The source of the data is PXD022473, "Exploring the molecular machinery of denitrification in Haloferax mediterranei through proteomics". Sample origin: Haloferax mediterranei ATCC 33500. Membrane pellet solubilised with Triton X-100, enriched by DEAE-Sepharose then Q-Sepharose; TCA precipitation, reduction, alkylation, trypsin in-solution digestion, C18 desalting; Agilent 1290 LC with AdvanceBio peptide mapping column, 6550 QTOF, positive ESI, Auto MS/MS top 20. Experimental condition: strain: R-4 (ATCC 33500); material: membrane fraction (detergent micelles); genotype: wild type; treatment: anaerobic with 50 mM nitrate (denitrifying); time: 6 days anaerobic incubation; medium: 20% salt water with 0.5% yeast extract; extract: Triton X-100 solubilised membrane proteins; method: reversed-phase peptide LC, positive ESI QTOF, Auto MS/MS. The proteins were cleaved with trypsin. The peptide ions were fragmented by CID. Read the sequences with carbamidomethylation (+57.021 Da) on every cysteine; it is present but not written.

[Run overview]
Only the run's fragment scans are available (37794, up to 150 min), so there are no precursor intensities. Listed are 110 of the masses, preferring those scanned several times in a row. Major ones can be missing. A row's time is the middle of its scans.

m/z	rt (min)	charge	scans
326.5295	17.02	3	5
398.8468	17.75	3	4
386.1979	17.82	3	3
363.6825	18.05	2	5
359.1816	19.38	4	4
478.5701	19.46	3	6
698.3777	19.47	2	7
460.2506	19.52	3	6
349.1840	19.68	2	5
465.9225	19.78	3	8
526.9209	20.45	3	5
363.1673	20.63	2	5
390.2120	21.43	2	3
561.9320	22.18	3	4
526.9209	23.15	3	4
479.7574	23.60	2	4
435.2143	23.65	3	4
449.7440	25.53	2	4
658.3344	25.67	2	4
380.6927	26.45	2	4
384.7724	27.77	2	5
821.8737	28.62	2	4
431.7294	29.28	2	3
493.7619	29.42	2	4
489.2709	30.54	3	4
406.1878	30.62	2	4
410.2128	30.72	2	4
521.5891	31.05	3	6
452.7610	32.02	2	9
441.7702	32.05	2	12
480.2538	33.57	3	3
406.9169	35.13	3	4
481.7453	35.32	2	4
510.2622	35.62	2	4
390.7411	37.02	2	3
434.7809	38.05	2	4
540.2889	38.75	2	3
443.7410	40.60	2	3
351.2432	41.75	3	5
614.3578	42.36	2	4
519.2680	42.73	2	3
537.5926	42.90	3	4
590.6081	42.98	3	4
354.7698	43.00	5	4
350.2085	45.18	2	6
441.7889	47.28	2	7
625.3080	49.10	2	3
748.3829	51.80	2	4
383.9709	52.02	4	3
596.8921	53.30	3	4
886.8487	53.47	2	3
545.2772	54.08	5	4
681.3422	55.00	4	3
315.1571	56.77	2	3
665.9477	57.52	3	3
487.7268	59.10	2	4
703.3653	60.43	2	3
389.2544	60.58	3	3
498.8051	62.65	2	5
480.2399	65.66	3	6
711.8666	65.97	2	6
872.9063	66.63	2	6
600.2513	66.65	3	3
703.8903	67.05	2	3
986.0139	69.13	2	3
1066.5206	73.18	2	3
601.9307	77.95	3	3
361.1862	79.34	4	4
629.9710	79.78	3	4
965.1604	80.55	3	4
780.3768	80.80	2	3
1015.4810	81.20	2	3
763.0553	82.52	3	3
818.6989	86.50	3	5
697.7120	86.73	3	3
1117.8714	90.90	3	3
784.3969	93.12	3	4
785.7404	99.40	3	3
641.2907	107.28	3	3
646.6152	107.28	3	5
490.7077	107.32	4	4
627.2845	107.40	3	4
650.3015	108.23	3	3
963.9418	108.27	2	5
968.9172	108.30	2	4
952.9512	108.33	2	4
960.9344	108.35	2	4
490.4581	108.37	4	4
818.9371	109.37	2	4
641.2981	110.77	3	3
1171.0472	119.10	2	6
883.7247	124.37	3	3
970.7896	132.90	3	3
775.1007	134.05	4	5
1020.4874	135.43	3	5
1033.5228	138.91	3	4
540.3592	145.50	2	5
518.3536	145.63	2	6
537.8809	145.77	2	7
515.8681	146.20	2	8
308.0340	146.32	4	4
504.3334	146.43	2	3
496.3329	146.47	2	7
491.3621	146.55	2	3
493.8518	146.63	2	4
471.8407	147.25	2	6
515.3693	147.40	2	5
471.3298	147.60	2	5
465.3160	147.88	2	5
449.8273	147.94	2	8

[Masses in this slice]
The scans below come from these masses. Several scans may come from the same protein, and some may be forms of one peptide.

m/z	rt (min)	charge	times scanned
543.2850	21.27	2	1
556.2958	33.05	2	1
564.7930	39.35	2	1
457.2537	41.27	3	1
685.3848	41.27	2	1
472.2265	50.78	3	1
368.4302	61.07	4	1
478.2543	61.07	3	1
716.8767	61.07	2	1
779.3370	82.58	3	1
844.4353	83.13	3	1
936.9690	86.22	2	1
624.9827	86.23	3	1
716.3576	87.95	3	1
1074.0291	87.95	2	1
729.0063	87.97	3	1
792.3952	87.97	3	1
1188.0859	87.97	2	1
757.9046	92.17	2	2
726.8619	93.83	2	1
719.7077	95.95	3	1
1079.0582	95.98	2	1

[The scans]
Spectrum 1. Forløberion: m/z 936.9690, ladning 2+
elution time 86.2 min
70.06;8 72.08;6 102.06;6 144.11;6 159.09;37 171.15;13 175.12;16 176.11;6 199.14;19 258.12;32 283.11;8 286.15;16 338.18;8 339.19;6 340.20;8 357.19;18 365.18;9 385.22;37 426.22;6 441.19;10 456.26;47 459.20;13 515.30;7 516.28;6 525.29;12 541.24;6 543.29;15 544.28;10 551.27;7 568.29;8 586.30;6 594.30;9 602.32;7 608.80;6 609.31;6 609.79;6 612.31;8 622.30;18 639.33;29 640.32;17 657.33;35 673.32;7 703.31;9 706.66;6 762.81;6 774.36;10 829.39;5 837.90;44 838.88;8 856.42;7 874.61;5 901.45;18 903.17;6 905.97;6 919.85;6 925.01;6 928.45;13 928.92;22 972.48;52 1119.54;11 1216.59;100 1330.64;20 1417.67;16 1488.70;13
Best candidate: VVWASNPFPTTSFTYR (99%)
Source protein: Phosphonate ABC transporter, periplasmic phosphonate-binding protein (phnD1, I3R6I7)
Fragment annotation: immonium P 70.06, immonium V 72.08, immonium W 159.09, y1 175.12, b2 199.14, int. WA 258.12, int. VW 286.15, y2 338.18, b3 385.22, b4 456.26, int. WASN 459.20, a5 515.30, b5-H2O 525.29, b5 543.29, y9-H2O 2+ 551.27, y4-H2O 568.29, y4 586.30, y10 2+ 608.80, b6-H2O 639.33, b6 657.33, y5 673.32, y14-NH3 2+ 829.39, y14 2+ 837.90, b8 901.45, precursor-NH3 2+ 928.45, y8 972.48, y9 1119.54, y10 1216.59, y11 1330.64, y12 1417.67, y13 1488.70

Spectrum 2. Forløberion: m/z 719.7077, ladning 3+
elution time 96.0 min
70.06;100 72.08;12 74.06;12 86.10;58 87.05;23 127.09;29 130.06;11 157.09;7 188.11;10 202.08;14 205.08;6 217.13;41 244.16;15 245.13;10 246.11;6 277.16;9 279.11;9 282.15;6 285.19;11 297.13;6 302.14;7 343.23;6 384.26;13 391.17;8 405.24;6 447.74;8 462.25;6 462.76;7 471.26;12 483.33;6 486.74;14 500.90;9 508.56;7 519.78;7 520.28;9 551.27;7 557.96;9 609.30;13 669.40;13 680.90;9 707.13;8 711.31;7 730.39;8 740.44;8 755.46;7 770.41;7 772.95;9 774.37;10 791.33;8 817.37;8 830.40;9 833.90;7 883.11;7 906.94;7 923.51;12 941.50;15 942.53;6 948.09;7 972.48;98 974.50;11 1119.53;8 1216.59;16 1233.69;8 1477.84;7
Compared with scan 1, the neutral mass is about 284.18 Da heavier. Recurring here: scan 1's y8, y9 and y10. Shifted by that mass: scan 1's b2 to 483.33 (b4 here), b3 to 669.40 (b5 here), b4 to 740.44 (b6 here), b6 to 941.50 (b8 here).
Best candidate: [+43.0058]-IKVVWASNPFPTTSFTYR (75%) / IK[+43.0058]VVWASNPFPTTSFTYR (5%)
Same sequence; the site is what is uncertain.
Source protein: Phosphonate ABC transporter, periplasmic phosphonate-binding protein (phnD1, I3R6I7)
Fragment annotation (best match): immonium P 70.06, immonium V 72.08, immonium T 74.06, immonium L/I 86.10, immonium N 87.05, b1 157.09, int. PF 245.13, b2 285.19, b3 384.26, b7-H2O 2+ 405.24, b8-H2O 2+ 462.25, b8 2+ 471.26, b4 483.33, y8 2+ 486.74, b9 2+ 519.78, y9-H2O 2+ 551.27, b5 669.40, b6 740.44, y6 774.37, b8-H2O 923.51, b8 941.50, y8 972.48, y9 1119.53, y10 1216.59

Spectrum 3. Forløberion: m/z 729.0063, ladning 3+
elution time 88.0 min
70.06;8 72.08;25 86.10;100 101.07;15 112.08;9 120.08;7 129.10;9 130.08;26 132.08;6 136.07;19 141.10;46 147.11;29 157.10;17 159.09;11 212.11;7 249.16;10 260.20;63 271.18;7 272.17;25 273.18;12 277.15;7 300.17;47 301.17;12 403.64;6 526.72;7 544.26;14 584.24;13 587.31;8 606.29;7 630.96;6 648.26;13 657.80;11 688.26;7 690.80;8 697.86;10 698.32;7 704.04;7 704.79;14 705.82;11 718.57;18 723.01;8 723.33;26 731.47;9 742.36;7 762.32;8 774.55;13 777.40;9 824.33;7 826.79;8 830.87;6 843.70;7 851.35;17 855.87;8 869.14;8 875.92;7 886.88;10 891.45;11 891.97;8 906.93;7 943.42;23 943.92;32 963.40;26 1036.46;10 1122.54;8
Best candidate: LWLATQADNDEIDSLSDLK with a calcium ion in place of two protons (+37.947 Da); the site is not settled (40%)
Source protein: Phosphonate ABC transporter, periplasmic phosphonate-binding protein (phnD1, I3R6I7), if the peptide is right
Fragment annotation: immonium L/I 86.10, immonium Q 101.07, y1-H2O 129.10, y1-NH3 130.08, y1 147.11, y2 260.20, a2 272.17, b2 300.17, precursor-H2O 3+ 723.01, precursor-NH3 3+ 723.33, y7 777.40, y15 2+ 851.35, y16 2+ 886.88, y17 2+ 943.42, y17 2+ iso1 943.92, y18 2+ 1036.46

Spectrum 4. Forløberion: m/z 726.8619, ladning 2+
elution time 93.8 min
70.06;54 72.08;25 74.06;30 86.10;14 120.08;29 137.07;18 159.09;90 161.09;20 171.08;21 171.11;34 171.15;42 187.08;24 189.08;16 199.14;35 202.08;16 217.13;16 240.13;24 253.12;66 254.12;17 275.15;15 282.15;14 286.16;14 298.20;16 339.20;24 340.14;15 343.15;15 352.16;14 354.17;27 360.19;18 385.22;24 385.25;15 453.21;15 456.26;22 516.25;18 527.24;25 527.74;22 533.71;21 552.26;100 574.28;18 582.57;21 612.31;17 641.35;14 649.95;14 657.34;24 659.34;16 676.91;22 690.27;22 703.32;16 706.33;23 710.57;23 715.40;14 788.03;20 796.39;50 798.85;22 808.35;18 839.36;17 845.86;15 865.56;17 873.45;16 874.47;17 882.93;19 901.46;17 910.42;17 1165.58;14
Relative to scan 1, the neutral mass is about 420.21 Da lighter. Shared peaks include that scan's b2, b3, b4, b6 and b8. Moved by the same mass: scan 1's y8 to 552.26 (y5 here), y10 to 796.39 (y7 here), y11 to 910.42 (y8 here).
Best candidate: VVWASNPFPTTSF (99%)
Source protein: Phosphonate ABC transporter, periplasmic phosphonate-binding protein (phnD1, I3R6I7)
Fragment annotation: immonium P 70.06, immonium V 72.08, immonium T 74.06, immonium F 120.08, immonium W 159.09, a2 171.15, b2 199.14, int. SN 202.08, y2 253.12, y3 354.17, b3 385.22, b4 456.26, y5 552.26, b6 657.34, y7 796.39, b8 901.46, y8 910.42

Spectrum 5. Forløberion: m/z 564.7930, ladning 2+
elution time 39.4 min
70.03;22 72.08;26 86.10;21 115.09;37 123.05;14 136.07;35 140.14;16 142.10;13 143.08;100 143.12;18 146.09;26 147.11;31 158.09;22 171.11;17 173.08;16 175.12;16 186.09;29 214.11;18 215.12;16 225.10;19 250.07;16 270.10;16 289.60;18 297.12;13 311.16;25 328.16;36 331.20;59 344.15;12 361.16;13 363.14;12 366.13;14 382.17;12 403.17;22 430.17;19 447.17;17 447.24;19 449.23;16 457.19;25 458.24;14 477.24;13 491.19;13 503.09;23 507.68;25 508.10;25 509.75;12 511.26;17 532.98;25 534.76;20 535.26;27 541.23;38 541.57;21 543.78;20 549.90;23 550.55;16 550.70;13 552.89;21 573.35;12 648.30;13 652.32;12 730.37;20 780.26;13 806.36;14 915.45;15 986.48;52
Best candidate: [+43.0058]-VANAGNLDPSK (90%)
Source protein: Phosphonate ABC transporter, periplasmic phosphonate-binding protein (phnD1, I3R6I7)
Fragment annotation: immonium V 72.08, immonium L/I 86.10, a1 115.09, b1 143.08, y1 147.11, b3 328.16, y3 331.20, b4-NH3 382.17, y9-H2O 2+ 449.23, y9 2+ 458.24, y7 730.37, y9 915.45, y10 986.48

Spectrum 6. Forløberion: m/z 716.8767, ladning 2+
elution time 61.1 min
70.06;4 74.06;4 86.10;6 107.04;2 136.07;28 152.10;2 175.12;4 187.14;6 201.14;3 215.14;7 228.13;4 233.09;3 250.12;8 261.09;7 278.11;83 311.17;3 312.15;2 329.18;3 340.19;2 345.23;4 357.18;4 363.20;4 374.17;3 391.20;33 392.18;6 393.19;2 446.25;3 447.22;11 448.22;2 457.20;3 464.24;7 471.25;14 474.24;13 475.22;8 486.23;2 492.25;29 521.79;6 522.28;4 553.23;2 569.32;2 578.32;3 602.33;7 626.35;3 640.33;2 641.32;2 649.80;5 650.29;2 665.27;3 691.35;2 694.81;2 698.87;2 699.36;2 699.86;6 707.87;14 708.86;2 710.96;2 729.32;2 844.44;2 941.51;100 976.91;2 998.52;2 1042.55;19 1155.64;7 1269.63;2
Best candidate: YNLTPEIQEGIR (99%)
Source protein: Phosphonate ABC transporter, periplasmic phosphonate-binding protein (phnD1, I3R6I7)
Fragment annotation: immonium P 70.06, immonium L/I 86.10, immonium Y 136.07, y1 175.12, int. LT 215.14, a2 250.12, b2-NH3 261.09, b2 278.11, int. NLT-H2O 311.17, int. NLT 329.18, int. PEI 340.19, y3 345.23, a3 363.20, b3-NH3 374.17, b3 391.20, y8 2+ 471.25, b4-H2O 474.24, b4-NH3 475.22, b4 492.25, y9 2+ 521.79, y10-H2O 2+ 569.32, y10 2+ 578.32, y5 602.33, y11-H2O 2+ 626.35, precursor-H2O 2+ 707.87, y7 844.44, y8 941.51, y9 1042.55, y10 1155.64

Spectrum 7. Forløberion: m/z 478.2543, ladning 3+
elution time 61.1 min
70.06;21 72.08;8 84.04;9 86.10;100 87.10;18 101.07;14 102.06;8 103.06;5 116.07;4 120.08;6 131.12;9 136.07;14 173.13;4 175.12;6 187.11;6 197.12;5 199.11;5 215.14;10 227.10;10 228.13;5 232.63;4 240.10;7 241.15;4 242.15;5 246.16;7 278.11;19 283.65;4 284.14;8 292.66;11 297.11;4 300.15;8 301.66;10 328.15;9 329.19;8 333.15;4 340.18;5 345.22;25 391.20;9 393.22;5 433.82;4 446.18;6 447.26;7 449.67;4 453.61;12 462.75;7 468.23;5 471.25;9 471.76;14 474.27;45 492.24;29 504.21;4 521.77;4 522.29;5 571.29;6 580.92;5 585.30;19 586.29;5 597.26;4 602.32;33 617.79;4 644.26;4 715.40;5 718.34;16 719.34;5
The same neutral mass as scan 6, at another charge and at about the same time. Recurring here: scan 6's b2, b3, b4, y1, y3, y5, y8 2+ and y9 2+.
Best candidate: YNLTPEIQEGIR (99%)
Source protein: Phosphonate ABC transporter, periplasmic phosphonate-binding protein (phnD1, I3R6I7)
Fragment annotation: immonium P 70.06, immonium E-H2O 84.04, immonium L/I 86.10, immonium L/I iso1 87.10, immonium Q 101.07, immonium E 102.06, immonium Y 136.07, y1 175.12, int. TP 199.11, int. LT 215.14, int. NL 228.13, int. IQ 242.15, b2 278.11, y5-H2O 2+ 292.66, int. EGI 300.15, y5 2+ 301.66, int. TPE 328.15, y3 345.22, b3 391.20, y8 2+ 471.25, y4 474.27, b4 492.24, y9 2+ 521.77, b5-H2O 571.29, y5-NH3 585.30, y5 602.32, y6 715.40, b6 718.34

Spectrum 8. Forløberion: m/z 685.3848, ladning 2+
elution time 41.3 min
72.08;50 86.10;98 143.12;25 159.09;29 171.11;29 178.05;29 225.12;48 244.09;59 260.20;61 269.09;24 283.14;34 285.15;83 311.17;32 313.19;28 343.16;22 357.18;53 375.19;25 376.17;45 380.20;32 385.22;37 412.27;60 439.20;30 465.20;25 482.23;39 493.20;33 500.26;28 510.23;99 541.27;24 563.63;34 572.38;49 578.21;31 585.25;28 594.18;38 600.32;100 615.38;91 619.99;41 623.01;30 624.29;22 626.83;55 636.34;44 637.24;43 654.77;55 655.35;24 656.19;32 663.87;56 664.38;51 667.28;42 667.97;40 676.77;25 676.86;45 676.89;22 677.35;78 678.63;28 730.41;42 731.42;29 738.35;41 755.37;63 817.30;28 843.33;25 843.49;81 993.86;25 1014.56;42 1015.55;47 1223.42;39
Best candidate: VANAGNLDPSK[+43.0058]IK (75%) / VANAGNLDPSKIK[+43.0058] (15%)
Same sequence; the site is what is uncertain.
Source protein: Phosphonate ABC transporter, periplasmic phosphonate-binding protein (phnD1, I3R6I7)
Fragment annotation (best match): immonium V 72.08, immonium L/I 86.10, a2 143.12, b2 171.11, y2 260.20, b3 285.15, int. NLD 343.16, b6-NH3 510.23, y11 2+ 600.32, y5 615.38, y12-H2O 2+ 626.83, precursor-NH3 2+ 676.86, y6 730.41, b8-NH3 738.35, b8 755.37, y7 843.49, y9 1014.56

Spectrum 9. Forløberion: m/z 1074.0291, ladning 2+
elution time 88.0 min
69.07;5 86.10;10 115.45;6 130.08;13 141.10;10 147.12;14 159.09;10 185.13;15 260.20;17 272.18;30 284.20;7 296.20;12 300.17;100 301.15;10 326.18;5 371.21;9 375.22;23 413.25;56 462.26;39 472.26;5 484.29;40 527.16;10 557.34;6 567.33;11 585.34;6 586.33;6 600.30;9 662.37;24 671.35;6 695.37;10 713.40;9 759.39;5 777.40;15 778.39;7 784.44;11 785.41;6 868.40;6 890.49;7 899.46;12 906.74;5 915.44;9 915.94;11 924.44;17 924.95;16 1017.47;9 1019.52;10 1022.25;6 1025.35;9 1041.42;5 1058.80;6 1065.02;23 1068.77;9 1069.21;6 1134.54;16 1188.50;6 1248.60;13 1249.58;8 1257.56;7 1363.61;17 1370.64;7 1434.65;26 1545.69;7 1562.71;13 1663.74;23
Best candidate: LWLATQADNDEIDSLSDLK (99%)
Source protein: Phosphonate ABC transporter, periplasmic phosphonate-binding protein (phnD1, I3R6I7)
Fragment annotation: immonium L/I 86.10, immonium W 159.09, int. LA 185.13, y2 260.20, a2 272.18, b2 300.17, int. WLA 371.21, y3 375.22, b3 413.25, y4 462.26, b4 484.29, y5-H2O 557.34, b5-H2O 567.33, b5 585.34, y6 662.37, b6 713.40, y7-H2O 759.39, y7 777.40, b7 784.44, y8 890.49, b8 899.46, y17-H2O 2+ 915.44, y17-NH3 2+ 915.94, y17 2+ 924.44, y18 2+ 1017.47, y9 1019.52, precursor-H2O 2+ 1065.02, y10 1134.54, y11 1248.60, b11 1257.56, y12 1363.61, b12 1370.64, y13 1434.65, y14-NH3 1545.69, y14 1562.71, y15 1663.74

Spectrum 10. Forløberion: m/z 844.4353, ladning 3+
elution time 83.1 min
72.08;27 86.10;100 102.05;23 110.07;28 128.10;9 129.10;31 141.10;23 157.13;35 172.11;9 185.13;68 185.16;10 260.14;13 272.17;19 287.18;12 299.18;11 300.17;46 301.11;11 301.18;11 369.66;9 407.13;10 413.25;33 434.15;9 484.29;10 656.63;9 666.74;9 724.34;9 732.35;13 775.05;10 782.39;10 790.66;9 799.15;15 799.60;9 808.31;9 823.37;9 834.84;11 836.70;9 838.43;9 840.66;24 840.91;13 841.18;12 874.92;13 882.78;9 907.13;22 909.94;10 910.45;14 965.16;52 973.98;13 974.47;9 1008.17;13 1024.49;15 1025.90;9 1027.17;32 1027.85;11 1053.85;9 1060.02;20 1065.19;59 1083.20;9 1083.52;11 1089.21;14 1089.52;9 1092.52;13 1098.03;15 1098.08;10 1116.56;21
Best candidate: LWLATQADNDEIDSLSDLKGK[+43.0058]R (15%) / LWLATQADNDEIDSLSDLK[+43.0058]GKR (10%)
Same sequence; the site is what is uncertain.
Source protein: Phosphonate ABC transporter, periplasmic phosphonate-binding protein (phnD1, I3R6I7), if the peptide is right
Fragment annotation (best match): immonium L/I 86.10, immonium E 102.05, a2 272.17, b2 300.17, int. ADN 301.11, b3 413.25, b4 484.29, y16 2+ 909.94, y16 2+ iso1 910.45, y18 2+ 1024.49, y19 2+ 1060.02, y20 2+ 1116.56

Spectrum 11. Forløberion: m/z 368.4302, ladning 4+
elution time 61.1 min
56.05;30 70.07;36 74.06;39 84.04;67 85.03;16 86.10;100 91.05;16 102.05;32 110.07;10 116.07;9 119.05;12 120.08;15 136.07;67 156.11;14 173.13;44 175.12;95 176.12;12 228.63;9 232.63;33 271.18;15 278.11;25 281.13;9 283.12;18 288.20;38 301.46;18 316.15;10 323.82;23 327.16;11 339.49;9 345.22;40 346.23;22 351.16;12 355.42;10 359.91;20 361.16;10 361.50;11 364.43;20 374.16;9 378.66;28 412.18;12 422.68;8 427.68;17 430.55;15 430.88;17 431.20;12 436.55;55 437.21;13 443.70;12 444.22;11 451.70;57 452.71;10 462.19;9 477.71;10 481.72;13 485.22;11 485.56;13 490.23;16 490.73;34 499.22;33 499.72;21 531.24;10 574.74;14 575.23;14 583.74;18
Best candidate: no confident match

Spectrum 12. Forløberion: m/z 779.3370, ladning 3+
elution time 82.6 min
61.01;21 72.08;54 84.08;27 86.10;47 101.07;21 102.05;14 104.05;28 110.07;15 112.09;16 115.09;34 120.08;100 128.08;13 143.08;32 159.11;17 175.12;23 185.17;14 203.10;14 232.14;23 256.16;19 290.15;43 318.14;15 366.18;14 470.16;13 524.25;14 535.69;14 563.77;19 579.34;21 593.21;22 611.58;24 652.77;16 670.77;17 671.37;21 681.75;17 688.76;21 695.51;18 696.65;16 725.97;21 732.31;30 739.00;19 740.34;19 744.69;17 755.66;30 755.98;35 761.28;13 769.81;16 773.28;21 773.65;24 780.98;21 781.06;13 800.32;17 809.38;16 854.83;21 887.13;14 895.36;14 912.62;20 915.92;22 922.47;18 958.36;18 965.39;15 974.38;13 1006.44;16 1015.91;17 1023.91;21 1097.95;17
Best candidate: AAFVDYDYSDTQIAETFEGR, carrying a potassium ion in place of a proton (+37.956 Da) at an undetermined site (25%)
Source protein: Phosphonate ABC transporter, periplasmic phosphonate-binding protein (phnD1, I3R6I7), if the peptide is right
Fragment annotation: immonium V 72.08, immonium L/I 86.10, immonium E 102.05, immonium R-NH3 112.09, a2 115.09, immonium F 120.08, b2 143.08, y1 175.12, y2 232.14, b3 290.15, y11 2+ 652.77, precursor-NH3 3+ 773.65, y7 809.38, y8 922.47, y16-H2O 2+ 965.39, y16 2+ 974.38, y17 2+ 1023.91

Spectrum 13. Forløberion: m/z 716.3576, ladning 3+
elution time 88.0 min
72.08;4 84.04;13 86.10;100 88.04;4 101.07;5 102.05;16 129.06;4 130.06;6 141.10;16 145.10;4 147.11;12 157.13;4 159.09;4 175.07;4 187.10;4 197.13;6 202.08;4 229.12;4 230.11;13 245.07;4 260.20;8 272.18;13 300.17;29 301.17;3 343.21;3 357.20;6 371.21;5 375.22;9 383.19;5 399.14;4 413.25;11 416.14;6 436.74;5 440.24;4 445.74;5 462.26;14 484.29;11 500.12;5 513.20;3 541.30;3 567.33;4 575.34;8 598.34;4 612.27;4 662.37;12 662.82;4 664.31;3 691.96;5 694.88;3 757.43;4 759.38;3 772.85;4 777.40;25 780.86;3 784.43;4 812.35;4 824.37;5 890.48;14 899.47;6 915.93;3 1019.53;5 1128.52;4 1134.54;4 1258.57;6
Same neutral mass as scan 9, in a different charge state and at about the same time. Shared peaks include that scan's y2, y3, y4, y6, y7, y8, y9 and y10.
Best candidate: LWLATQADNDEIDSLSDLK (99%)
Source protein: Phosphonate ABC transporter, periplasmic phosphonate-binding protein (phnD1, I3R6I7)
Fragment annotation: immonium E-H2O 84.04, immonium L/I 86.10, immonium D 88.04, immonium Q 101.07, immonium E 102.05, y1 147.11, immonium W 159.09, int. ID 229.12, int. TQ 230.11, y2 260.20, a2 272.18, b2 300.17, int. WLA 371.21, y3 375.22, b3 413.25, int. ADND 416.14, y8-H2O 2+ 436.74, y8 2+ 445.74, y4 462.26, b4 484.29, b5-H2O 567.33, y5 575.34, y6 662.37, y7-H2O 759.38, y14-H2O 2+ 772.85, y7 777.40, b7 784.43, y8 890.48, b8 899.47, y17-NH3 2+ 915.93, y9 1019.53, b10 1128.52, y10 1134.54

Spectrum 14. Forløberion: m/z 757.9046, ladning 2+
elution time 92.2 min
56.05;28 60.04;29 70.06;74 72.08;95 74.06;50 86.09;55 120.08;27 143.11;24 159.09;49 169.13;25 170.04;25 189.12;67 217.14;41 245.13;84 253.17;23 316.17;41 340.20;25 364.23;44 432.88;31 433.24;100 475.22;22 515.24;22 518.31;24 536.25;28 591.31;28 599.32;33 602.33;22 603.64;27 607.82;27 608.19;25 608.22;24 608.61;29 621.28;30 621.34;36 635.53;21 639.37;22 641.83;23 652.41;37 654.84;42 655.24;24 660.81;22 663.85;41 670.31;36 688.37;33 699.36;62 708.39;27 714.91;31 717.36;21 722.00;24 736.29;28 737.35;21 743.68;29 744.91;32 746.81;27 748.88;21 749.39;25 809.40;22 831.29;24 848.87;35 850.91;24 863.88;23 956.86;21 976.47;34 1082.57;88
Best candidate: LHIAGFSTGPTPFAV (60%)
Source protein: Phosphonate ABC transporter, periplasmic phosphonate-binding protein (phnD1, I3R6I7), if the peptide is right
Fragment annotation: immonium S 60.04, immonium P 70.06, immonium V 72.08, immonium T 74.06, immonium L/I 86.09, immonium F 120.08, y2 189.12, b3 364.23, y4 433.24, b6-H2O 621.34, b6 639.37, b13-H2O 2+ 654.84, b13 2+ 663.85, y7 688.37, b14 2+ 699.36, b7-H2O 708.39, precursor-NH3 2+ 749.39, b11 1082.57

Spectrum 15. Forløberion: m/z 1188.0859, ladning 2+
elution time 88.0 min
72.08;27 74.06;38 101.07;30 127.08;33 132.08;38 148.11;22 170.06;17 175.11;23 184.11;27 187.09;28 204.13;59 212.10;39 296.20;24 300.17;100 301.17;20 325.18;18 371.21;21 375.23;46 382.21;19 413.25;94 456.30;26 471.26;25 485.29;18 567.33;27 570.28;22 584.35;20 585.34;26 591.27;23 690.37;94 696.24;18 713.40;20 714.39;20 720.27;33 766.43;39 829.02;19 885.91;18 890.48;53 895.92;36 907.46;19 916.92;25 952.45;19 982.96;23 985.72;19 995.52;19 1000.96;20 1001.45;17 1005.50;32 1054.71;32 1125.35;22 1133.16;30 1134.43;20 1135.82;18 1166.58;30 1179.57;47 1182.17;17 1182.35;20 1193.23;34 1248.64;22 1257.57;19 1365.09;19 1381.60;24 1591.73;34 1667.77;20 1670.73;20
Compared with scan 13, the neutral mass is about 228.11 Da heavier. Shared peaks include scan 13's b2 and b3. Shifted by that mass: scan 13's y4 to 690.37 (y6 here), y6 to 890.48 (y8 here), y7 to 1005.50 (y9 here).
Best candidate: LWLATQADNDEIDSLSDLK[+43.0058]GK (75%) / LWLATQADNDEIDSLSDLKGK[+43.0058] (15%)
Same sequence; the site is what is uncertain.
Source protein: Phosphonate ABC transporter, periplasmic phosphonate-binding protein (phnD1, I3R6I7)
Fragment annotation (best match): immonium Q 101.07, y2 204.13, b2 300.17, int. WLA 371.21, y3 375.23, b3 413.25, b5-H2O 567.33, b5 585.34, y6 690.37, b6 713.40, b7-H2O 766.43, y8 890.48, y16 2+ 895.92, y9 1005.50, precursor-NH3 2+ 1179.57, b11 1257.57, y14 1591.73, b15-H2O 1667.77

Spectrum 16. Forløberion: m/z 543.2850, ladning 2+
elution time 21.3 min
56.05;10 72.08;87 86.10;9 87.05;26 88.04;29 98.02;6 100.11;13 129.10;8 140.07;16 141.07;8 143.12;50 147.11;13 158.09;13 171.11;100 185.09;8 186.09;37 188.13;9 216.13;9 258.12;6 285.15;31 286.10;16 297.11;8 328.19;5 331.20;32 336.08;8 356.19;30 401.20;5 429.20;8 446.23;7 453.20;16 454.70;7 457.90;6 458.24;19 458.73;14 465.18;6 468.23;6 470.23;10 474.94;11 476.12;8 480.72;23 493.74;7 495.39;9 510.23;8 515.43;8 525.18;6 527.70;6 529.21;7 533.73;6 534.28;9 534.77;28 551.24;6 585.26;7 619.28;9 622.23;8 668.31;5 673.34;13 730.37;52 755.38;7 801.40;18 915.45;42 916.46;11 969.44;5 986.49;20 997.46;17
Against scan 5, this peptide measures about 43.02 Da lighter. The peaks in common include that scan's y1, y3, y7, y9, y9 2+ and y10.
Best candidate: VANAGNLDPSK (99%)
Source protein: Phosphonate ABC transporter, periplasmic phosphonate-binding protein (phnD1, I3R6I7)
Fragment annotation: immonium V 72.08, immonium L/I 86.10, immonium N 87.05, immonium D 88.04, y1-H2O 129.10, a2 143.12, y1 147.11, b2 171.11, int. AN 186.09, y2-H2O 216.13, b3 285.15, y3 331.20, b4 356.19, y8 2+ 401.20, y4-NH3 429.20, y4 446.23, y9 2+ 458.24, y10 2+ 493.74, b6-NH3 510.23, precursor-H2O 2+ 534.28, precursor-NH3 2+ 534.77, y6 673.34, y7 730.37, b8 755.38, y8 801.40, y9 915.45, y10-NH3 969.44, y10 986.49

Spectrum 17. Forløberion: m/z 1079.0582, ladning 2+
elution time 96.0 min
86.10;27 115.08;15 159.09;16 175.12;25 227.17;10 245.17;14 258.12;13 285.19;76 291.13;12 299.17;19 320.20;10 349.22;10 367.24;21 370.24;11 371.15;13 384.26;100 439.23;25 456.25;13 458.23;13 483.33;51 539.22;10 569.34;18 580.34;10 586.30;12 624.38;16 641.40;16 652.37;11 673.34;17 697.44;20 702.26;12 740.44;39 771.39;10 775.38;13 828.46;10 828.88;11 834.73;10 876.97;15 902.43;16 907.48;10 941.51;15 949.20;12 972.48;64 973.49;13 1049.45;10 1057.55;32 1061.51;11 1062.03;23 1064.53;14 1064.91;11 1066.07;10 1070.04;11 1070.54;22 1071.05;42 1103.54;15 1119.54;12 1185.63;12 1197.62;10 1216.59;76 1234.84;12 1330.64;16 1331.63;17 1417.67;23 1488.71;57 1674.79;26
Relative to scan 1, this peptide measures about 284.18 Da heavier. The peaks in common include that scan's y4, y5, y8, y9, y10, y11, y12 and y13. Shifted by that mass: that scan's b2 to 483.33 (b4 here), b4 to 740.44 (b6 here), b6 to 941.51 (b8 here), b8 to 1185.63 (b10 here).
Best candidate: [+43.0058]-IKVVWASNPFPTTSFTYR (70%) / IK[+43.0058]VVWASNPFPTTSFTYR (20%)
Same sequence; the site is what is uncertain.
Source protein: Phosphonate ABC transporter, periplasmic phosphonate-binding protein (phnD1, I3R6I7)
Fragment annotation (best match): immonium L/I 86.10, immonium W 159.09, y1 175.12, int. WA 258.12, b2 285.19, b3-NH3 367.24, b3 384.26, y3 439.23, b4 483.33, y4 586.30, b5-NH3 652.37, y5 673.34, b6 740.44, y14-H2O 2+ 828.88, b8 941.51, y8 972.48, precursor-H2O 2+ 1070.04, precursor-NH3 2+ 1070.54, y9 1119.54, b10 1185.63, y10 1216.59, y11 1330.64, y11 iso1 1331.63, y12 1417.67, y13 1488.71, y14 1674.79

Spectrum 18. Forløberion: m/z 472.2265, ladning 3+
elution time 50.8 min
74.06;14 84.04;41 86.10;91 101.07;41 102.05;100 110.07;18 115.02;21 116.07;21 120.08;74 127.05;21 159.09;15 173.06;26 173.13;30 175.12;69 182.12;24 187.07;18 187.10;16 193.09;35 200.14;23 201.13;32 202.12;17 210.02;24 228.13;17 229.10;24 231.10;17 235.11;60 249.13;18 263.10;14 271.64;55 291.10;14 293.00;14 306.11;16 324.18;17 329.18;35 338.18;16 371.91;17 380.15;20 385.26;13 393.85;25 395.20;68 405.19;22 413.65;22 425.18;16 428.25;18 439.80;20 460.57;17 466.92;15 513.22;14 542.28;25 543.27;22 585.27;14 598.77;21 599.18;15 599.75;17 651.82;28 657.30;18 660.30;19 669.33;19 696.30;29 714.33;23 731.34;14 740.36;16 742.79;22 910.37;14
Best candidate: SLQVSGEGDFGYR (99%)
Source protein: Phosphonate ABC transporter, periplasmic phosphonate-binding protein (phnD1, I3R6I7)
Fragment annotation: immonium E-H2O 84.04, immonium L/I 86.10, immonium E 102.05, immonium F 120.08, a2 173.13, y1 175.12, y4 2+ 271.64, b3 329.18, y2 338.18, y3 395.20, b4 428.25, y4 542.28, y11-H2O 2+ 598.77, y5 657.30, y6-H2O 696.30, y6 714.33, b8-H2O 740.36

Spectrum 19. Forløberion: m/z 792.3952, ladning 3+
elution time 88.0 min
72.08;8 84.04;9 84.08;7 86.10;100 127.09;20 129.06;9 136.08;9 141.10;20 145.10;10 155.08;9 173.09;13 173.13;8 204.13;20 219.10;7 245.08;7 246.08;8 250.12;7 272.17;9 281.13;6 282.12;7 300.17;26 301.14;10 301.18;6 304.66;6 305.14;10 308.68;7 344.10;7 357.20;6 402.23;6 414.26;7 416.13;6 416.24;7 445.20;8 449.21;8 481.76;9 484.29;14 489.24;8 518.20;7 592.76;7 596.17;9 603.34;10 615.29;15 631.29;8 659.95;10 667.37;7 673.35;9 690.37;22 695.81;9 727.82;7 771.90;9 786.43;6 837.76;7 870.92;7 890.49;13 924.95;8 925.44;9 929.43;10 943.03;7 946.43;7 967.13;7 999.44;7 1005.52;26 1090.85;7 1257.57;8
Best candidate: LWLATQADNDEIDSLSDLK[+43.0058]GK (40%)
Source protein: Phosphonate ABC transporter, periplasmic phosphonate-binding protein (phnD1, I3R6I7), if the peptide is right
Fragment annotation: immonium L/I 86.10, y2 204.13, a2 272.17, b2 300.17, y7 2+ 402.23, b4 484.29, y5 603.34, y6-NH3 673.35, y6 690.37, y7-NH3 786.43, y8 890.49, y9 1005.52, b11 1257.57

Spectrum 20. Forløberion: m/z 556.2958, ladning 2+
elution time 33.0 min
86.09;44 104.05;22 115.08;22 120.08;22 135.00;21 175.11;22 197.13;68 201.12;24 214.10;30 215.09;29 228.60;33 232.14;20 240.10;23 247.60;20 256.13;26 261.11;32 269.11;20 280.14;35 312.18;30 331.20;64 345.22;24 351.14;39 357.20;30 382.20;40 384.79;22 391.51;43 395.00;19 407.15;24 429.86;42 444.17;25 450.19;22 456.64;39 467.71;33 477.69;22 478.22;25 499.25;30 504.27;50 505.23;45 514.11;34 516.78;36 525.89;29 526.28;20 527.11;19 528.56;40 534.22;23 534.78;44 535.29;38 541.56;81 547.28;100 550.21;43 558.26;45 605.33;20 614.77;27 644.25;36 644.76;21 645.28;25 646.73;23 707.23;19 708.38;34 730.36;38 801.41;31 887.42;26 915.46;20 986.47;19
Against scan 16, the neutral mass is about 26.02 Da heavier. Recurring here: scan 16's y3, y7, y8, y9 and y10. Shifted by that mass: scan 16's b2 to 197.13, b4 to 382.20.
Best candidate: [+26.0157]-VANAGNLDPSK (85%)
Source protein: Phosphonate ABC transporter, periplasmic phosphonate-binding protein (phnD1, I3R6I7)
Fragment annotation: immonium L/I 86.09, b2 197.13, y3 331.20, b4 382.20, precursor-H2O 2+ 547.28, y7 730.36, y8 801.41, y9 915.46, y10 986.47

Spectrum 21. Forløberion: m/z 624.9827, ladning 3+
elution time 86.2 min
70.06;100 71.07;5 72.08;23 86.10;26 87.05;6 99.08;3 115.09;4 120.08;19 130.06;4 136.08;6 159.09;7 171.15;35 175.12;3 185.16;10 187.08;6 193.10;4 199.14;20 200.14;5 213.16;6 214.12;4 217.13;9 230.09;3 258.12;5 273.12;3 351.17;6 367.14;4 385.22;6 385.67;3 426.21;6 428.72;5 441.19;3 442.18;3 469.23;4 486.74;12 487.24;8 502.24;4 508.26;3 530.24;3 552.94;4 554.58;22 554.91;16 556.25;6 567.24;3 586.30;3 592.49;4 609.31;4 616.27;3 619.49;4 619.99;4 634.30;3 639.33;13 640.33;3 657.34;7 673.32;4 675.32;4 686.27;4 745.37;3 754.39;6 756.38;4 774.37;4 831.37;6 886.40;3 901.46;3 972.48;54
Same neutral mass as scan 1, in a different charge state and at about the same time. Shared peaks include that scan's b2, b3, b6, b8, y1, y4, y5 and y8.
Best candidate: VVWASNPFPTTSFTYR (99%)
Source protein: Phosphonate ABC transporter, periplasmic phosphonate-binding protein (phnD1, I3R6I7)
Fragment annotation: immonium P 70.06, immonium V 72.08, immonium N 87.05, immonium F 120.08, immonium Y 136.08, a2 171.15, y1 175.12, b2 199.14, int. WA 258.12, b3 385.22, y8 2+ 486.74, y4 586.30, b6-H2O 639.33, b6 657.34, y5 673.32, b7 754.39, y6 774.37, b8 901.46, y8 972.48

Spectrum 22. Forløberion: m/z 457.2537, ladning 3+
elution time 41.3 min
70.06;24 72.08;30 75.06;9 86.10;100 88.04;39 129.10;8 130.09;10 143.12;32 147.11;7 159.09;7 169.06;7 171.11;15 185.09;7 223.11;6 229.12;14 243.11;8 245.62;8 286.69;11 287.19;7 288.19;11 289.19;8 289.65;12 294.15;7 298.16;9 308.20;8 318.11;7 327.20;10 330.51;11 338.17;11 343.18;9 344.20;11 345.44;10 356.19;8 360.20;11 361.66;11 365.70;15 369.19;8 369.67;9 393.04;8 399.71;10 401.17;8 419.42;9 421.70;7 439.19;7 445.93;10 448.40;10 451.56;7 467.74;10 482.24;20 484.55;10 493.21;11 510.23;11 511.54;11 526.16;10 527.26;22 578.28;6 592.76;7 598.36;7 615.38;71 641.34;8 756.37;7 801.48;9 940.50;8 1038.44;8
Best candidate: VANAGNLDPSK[+43.0058]IK (40%)
Source protein: Phosphonate ABC transporter, periplasmic phosphonate-binding protein (phnD1, I3R6I7), if the peptide is right
Fragment annotation: immonium P 70.06, immonium V 72.08, immonium L/I 86.10, immonium D 88.04, y1-NH3 130.09, a2 143.12, y1 147.11, b2 171.11, int. LD 229.12, int. NAG 243.11, y5 2+ 308.20, b4 356.19, y6 2+ 365.70, b6-NH3 510.23, b6 527.26, y5-NH3 598.36, y5 615.38, y8-NH3 940.50

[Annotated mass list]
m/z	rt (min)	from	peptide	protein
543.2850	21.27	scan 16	VANAGNLDPSK	phnD1
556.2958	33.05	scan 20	[+26.0157]-VANAGNLDPSK	phnD1
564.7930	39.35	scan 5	[+43.0058]-VANAGNLDPSK	phnD1
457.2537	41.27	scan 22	VANAGNLDPSK[+43.0058]IK (only a guess)	phnD1, if the peptide is right
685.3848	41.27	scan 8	VANAGNLDPSK[+43.0058]IK (site uncertain)	phnD1
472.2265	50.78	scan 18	SLQVSGEGDFGYR	phnD1
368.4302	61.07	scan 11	unknown	-
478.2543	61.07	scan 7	YNLTPEIQEGIR	phnD1
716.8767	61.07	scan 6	YNLTPEIQEGIR	phnD1
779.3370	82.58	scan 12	AAFVDYDYSDTQIAETFEGR + a potassium ion in place of a proton (+37.956 Da) (site open) (only a guess)	phnD1, if the peptide is right
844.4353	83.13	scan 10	LWLATQADNDEIDSLSDLKGK[+43.0058]R (only a guess)	phnD1, if the peptide is right
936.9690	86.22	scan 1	VVWASNPFPTTSFTYR	phnD1
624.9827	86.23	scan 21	VVWASNPFPTTSFTYR	phnD1
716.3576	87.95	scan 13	LWLATQADNDEIDSLSDLK	phnD1
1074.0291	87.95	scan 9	LWLATQADNDEIDSLSDLK	phnD1
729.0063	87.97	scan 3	LWLATQADNDEIDSLSDLK + a calcium ion in place of two protons (+37.947 Da) (site open) (only a guess)	phnD1, if the peptide is right
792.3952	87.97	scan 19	LWLATQADNDEIDSLSDLK[+43.0058]GK (only a guess)	phnD1, if the peptide is right
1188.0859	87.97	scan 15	LWLATQADNDEIDSLSDLK[+43.0058]GK (site uncertain)	phnD1
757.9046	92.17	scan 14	LHIAGFSTGPTPFAV (uncertain)	phnD1, if the peptide is right
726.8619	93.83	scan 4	VVWASNPFPTTSF	phnD1
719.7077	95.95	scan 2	[+43.0058]-IKVVWASNPFPTTSFTYR (site uncertain)	phnD1
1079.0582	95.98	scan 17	[+43.0058]-IKVVWASNPFPTTSFTYR (site uncertain)	phnD1

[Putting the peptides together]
- Scans 1, 2, 4, 5, 6, 7, 8, 9, 13, 15, 16, 17, 18, 20 and 21: 9 peptides of Phosphonate ABC transporter, periplasmic phosphonate-binding protein (phnD1, I3R6I7). These scans cover residues 193-226 and 290-330 of its 383 residues. Scans 3, 10, 12, 14, 19 and 22 may belong here too.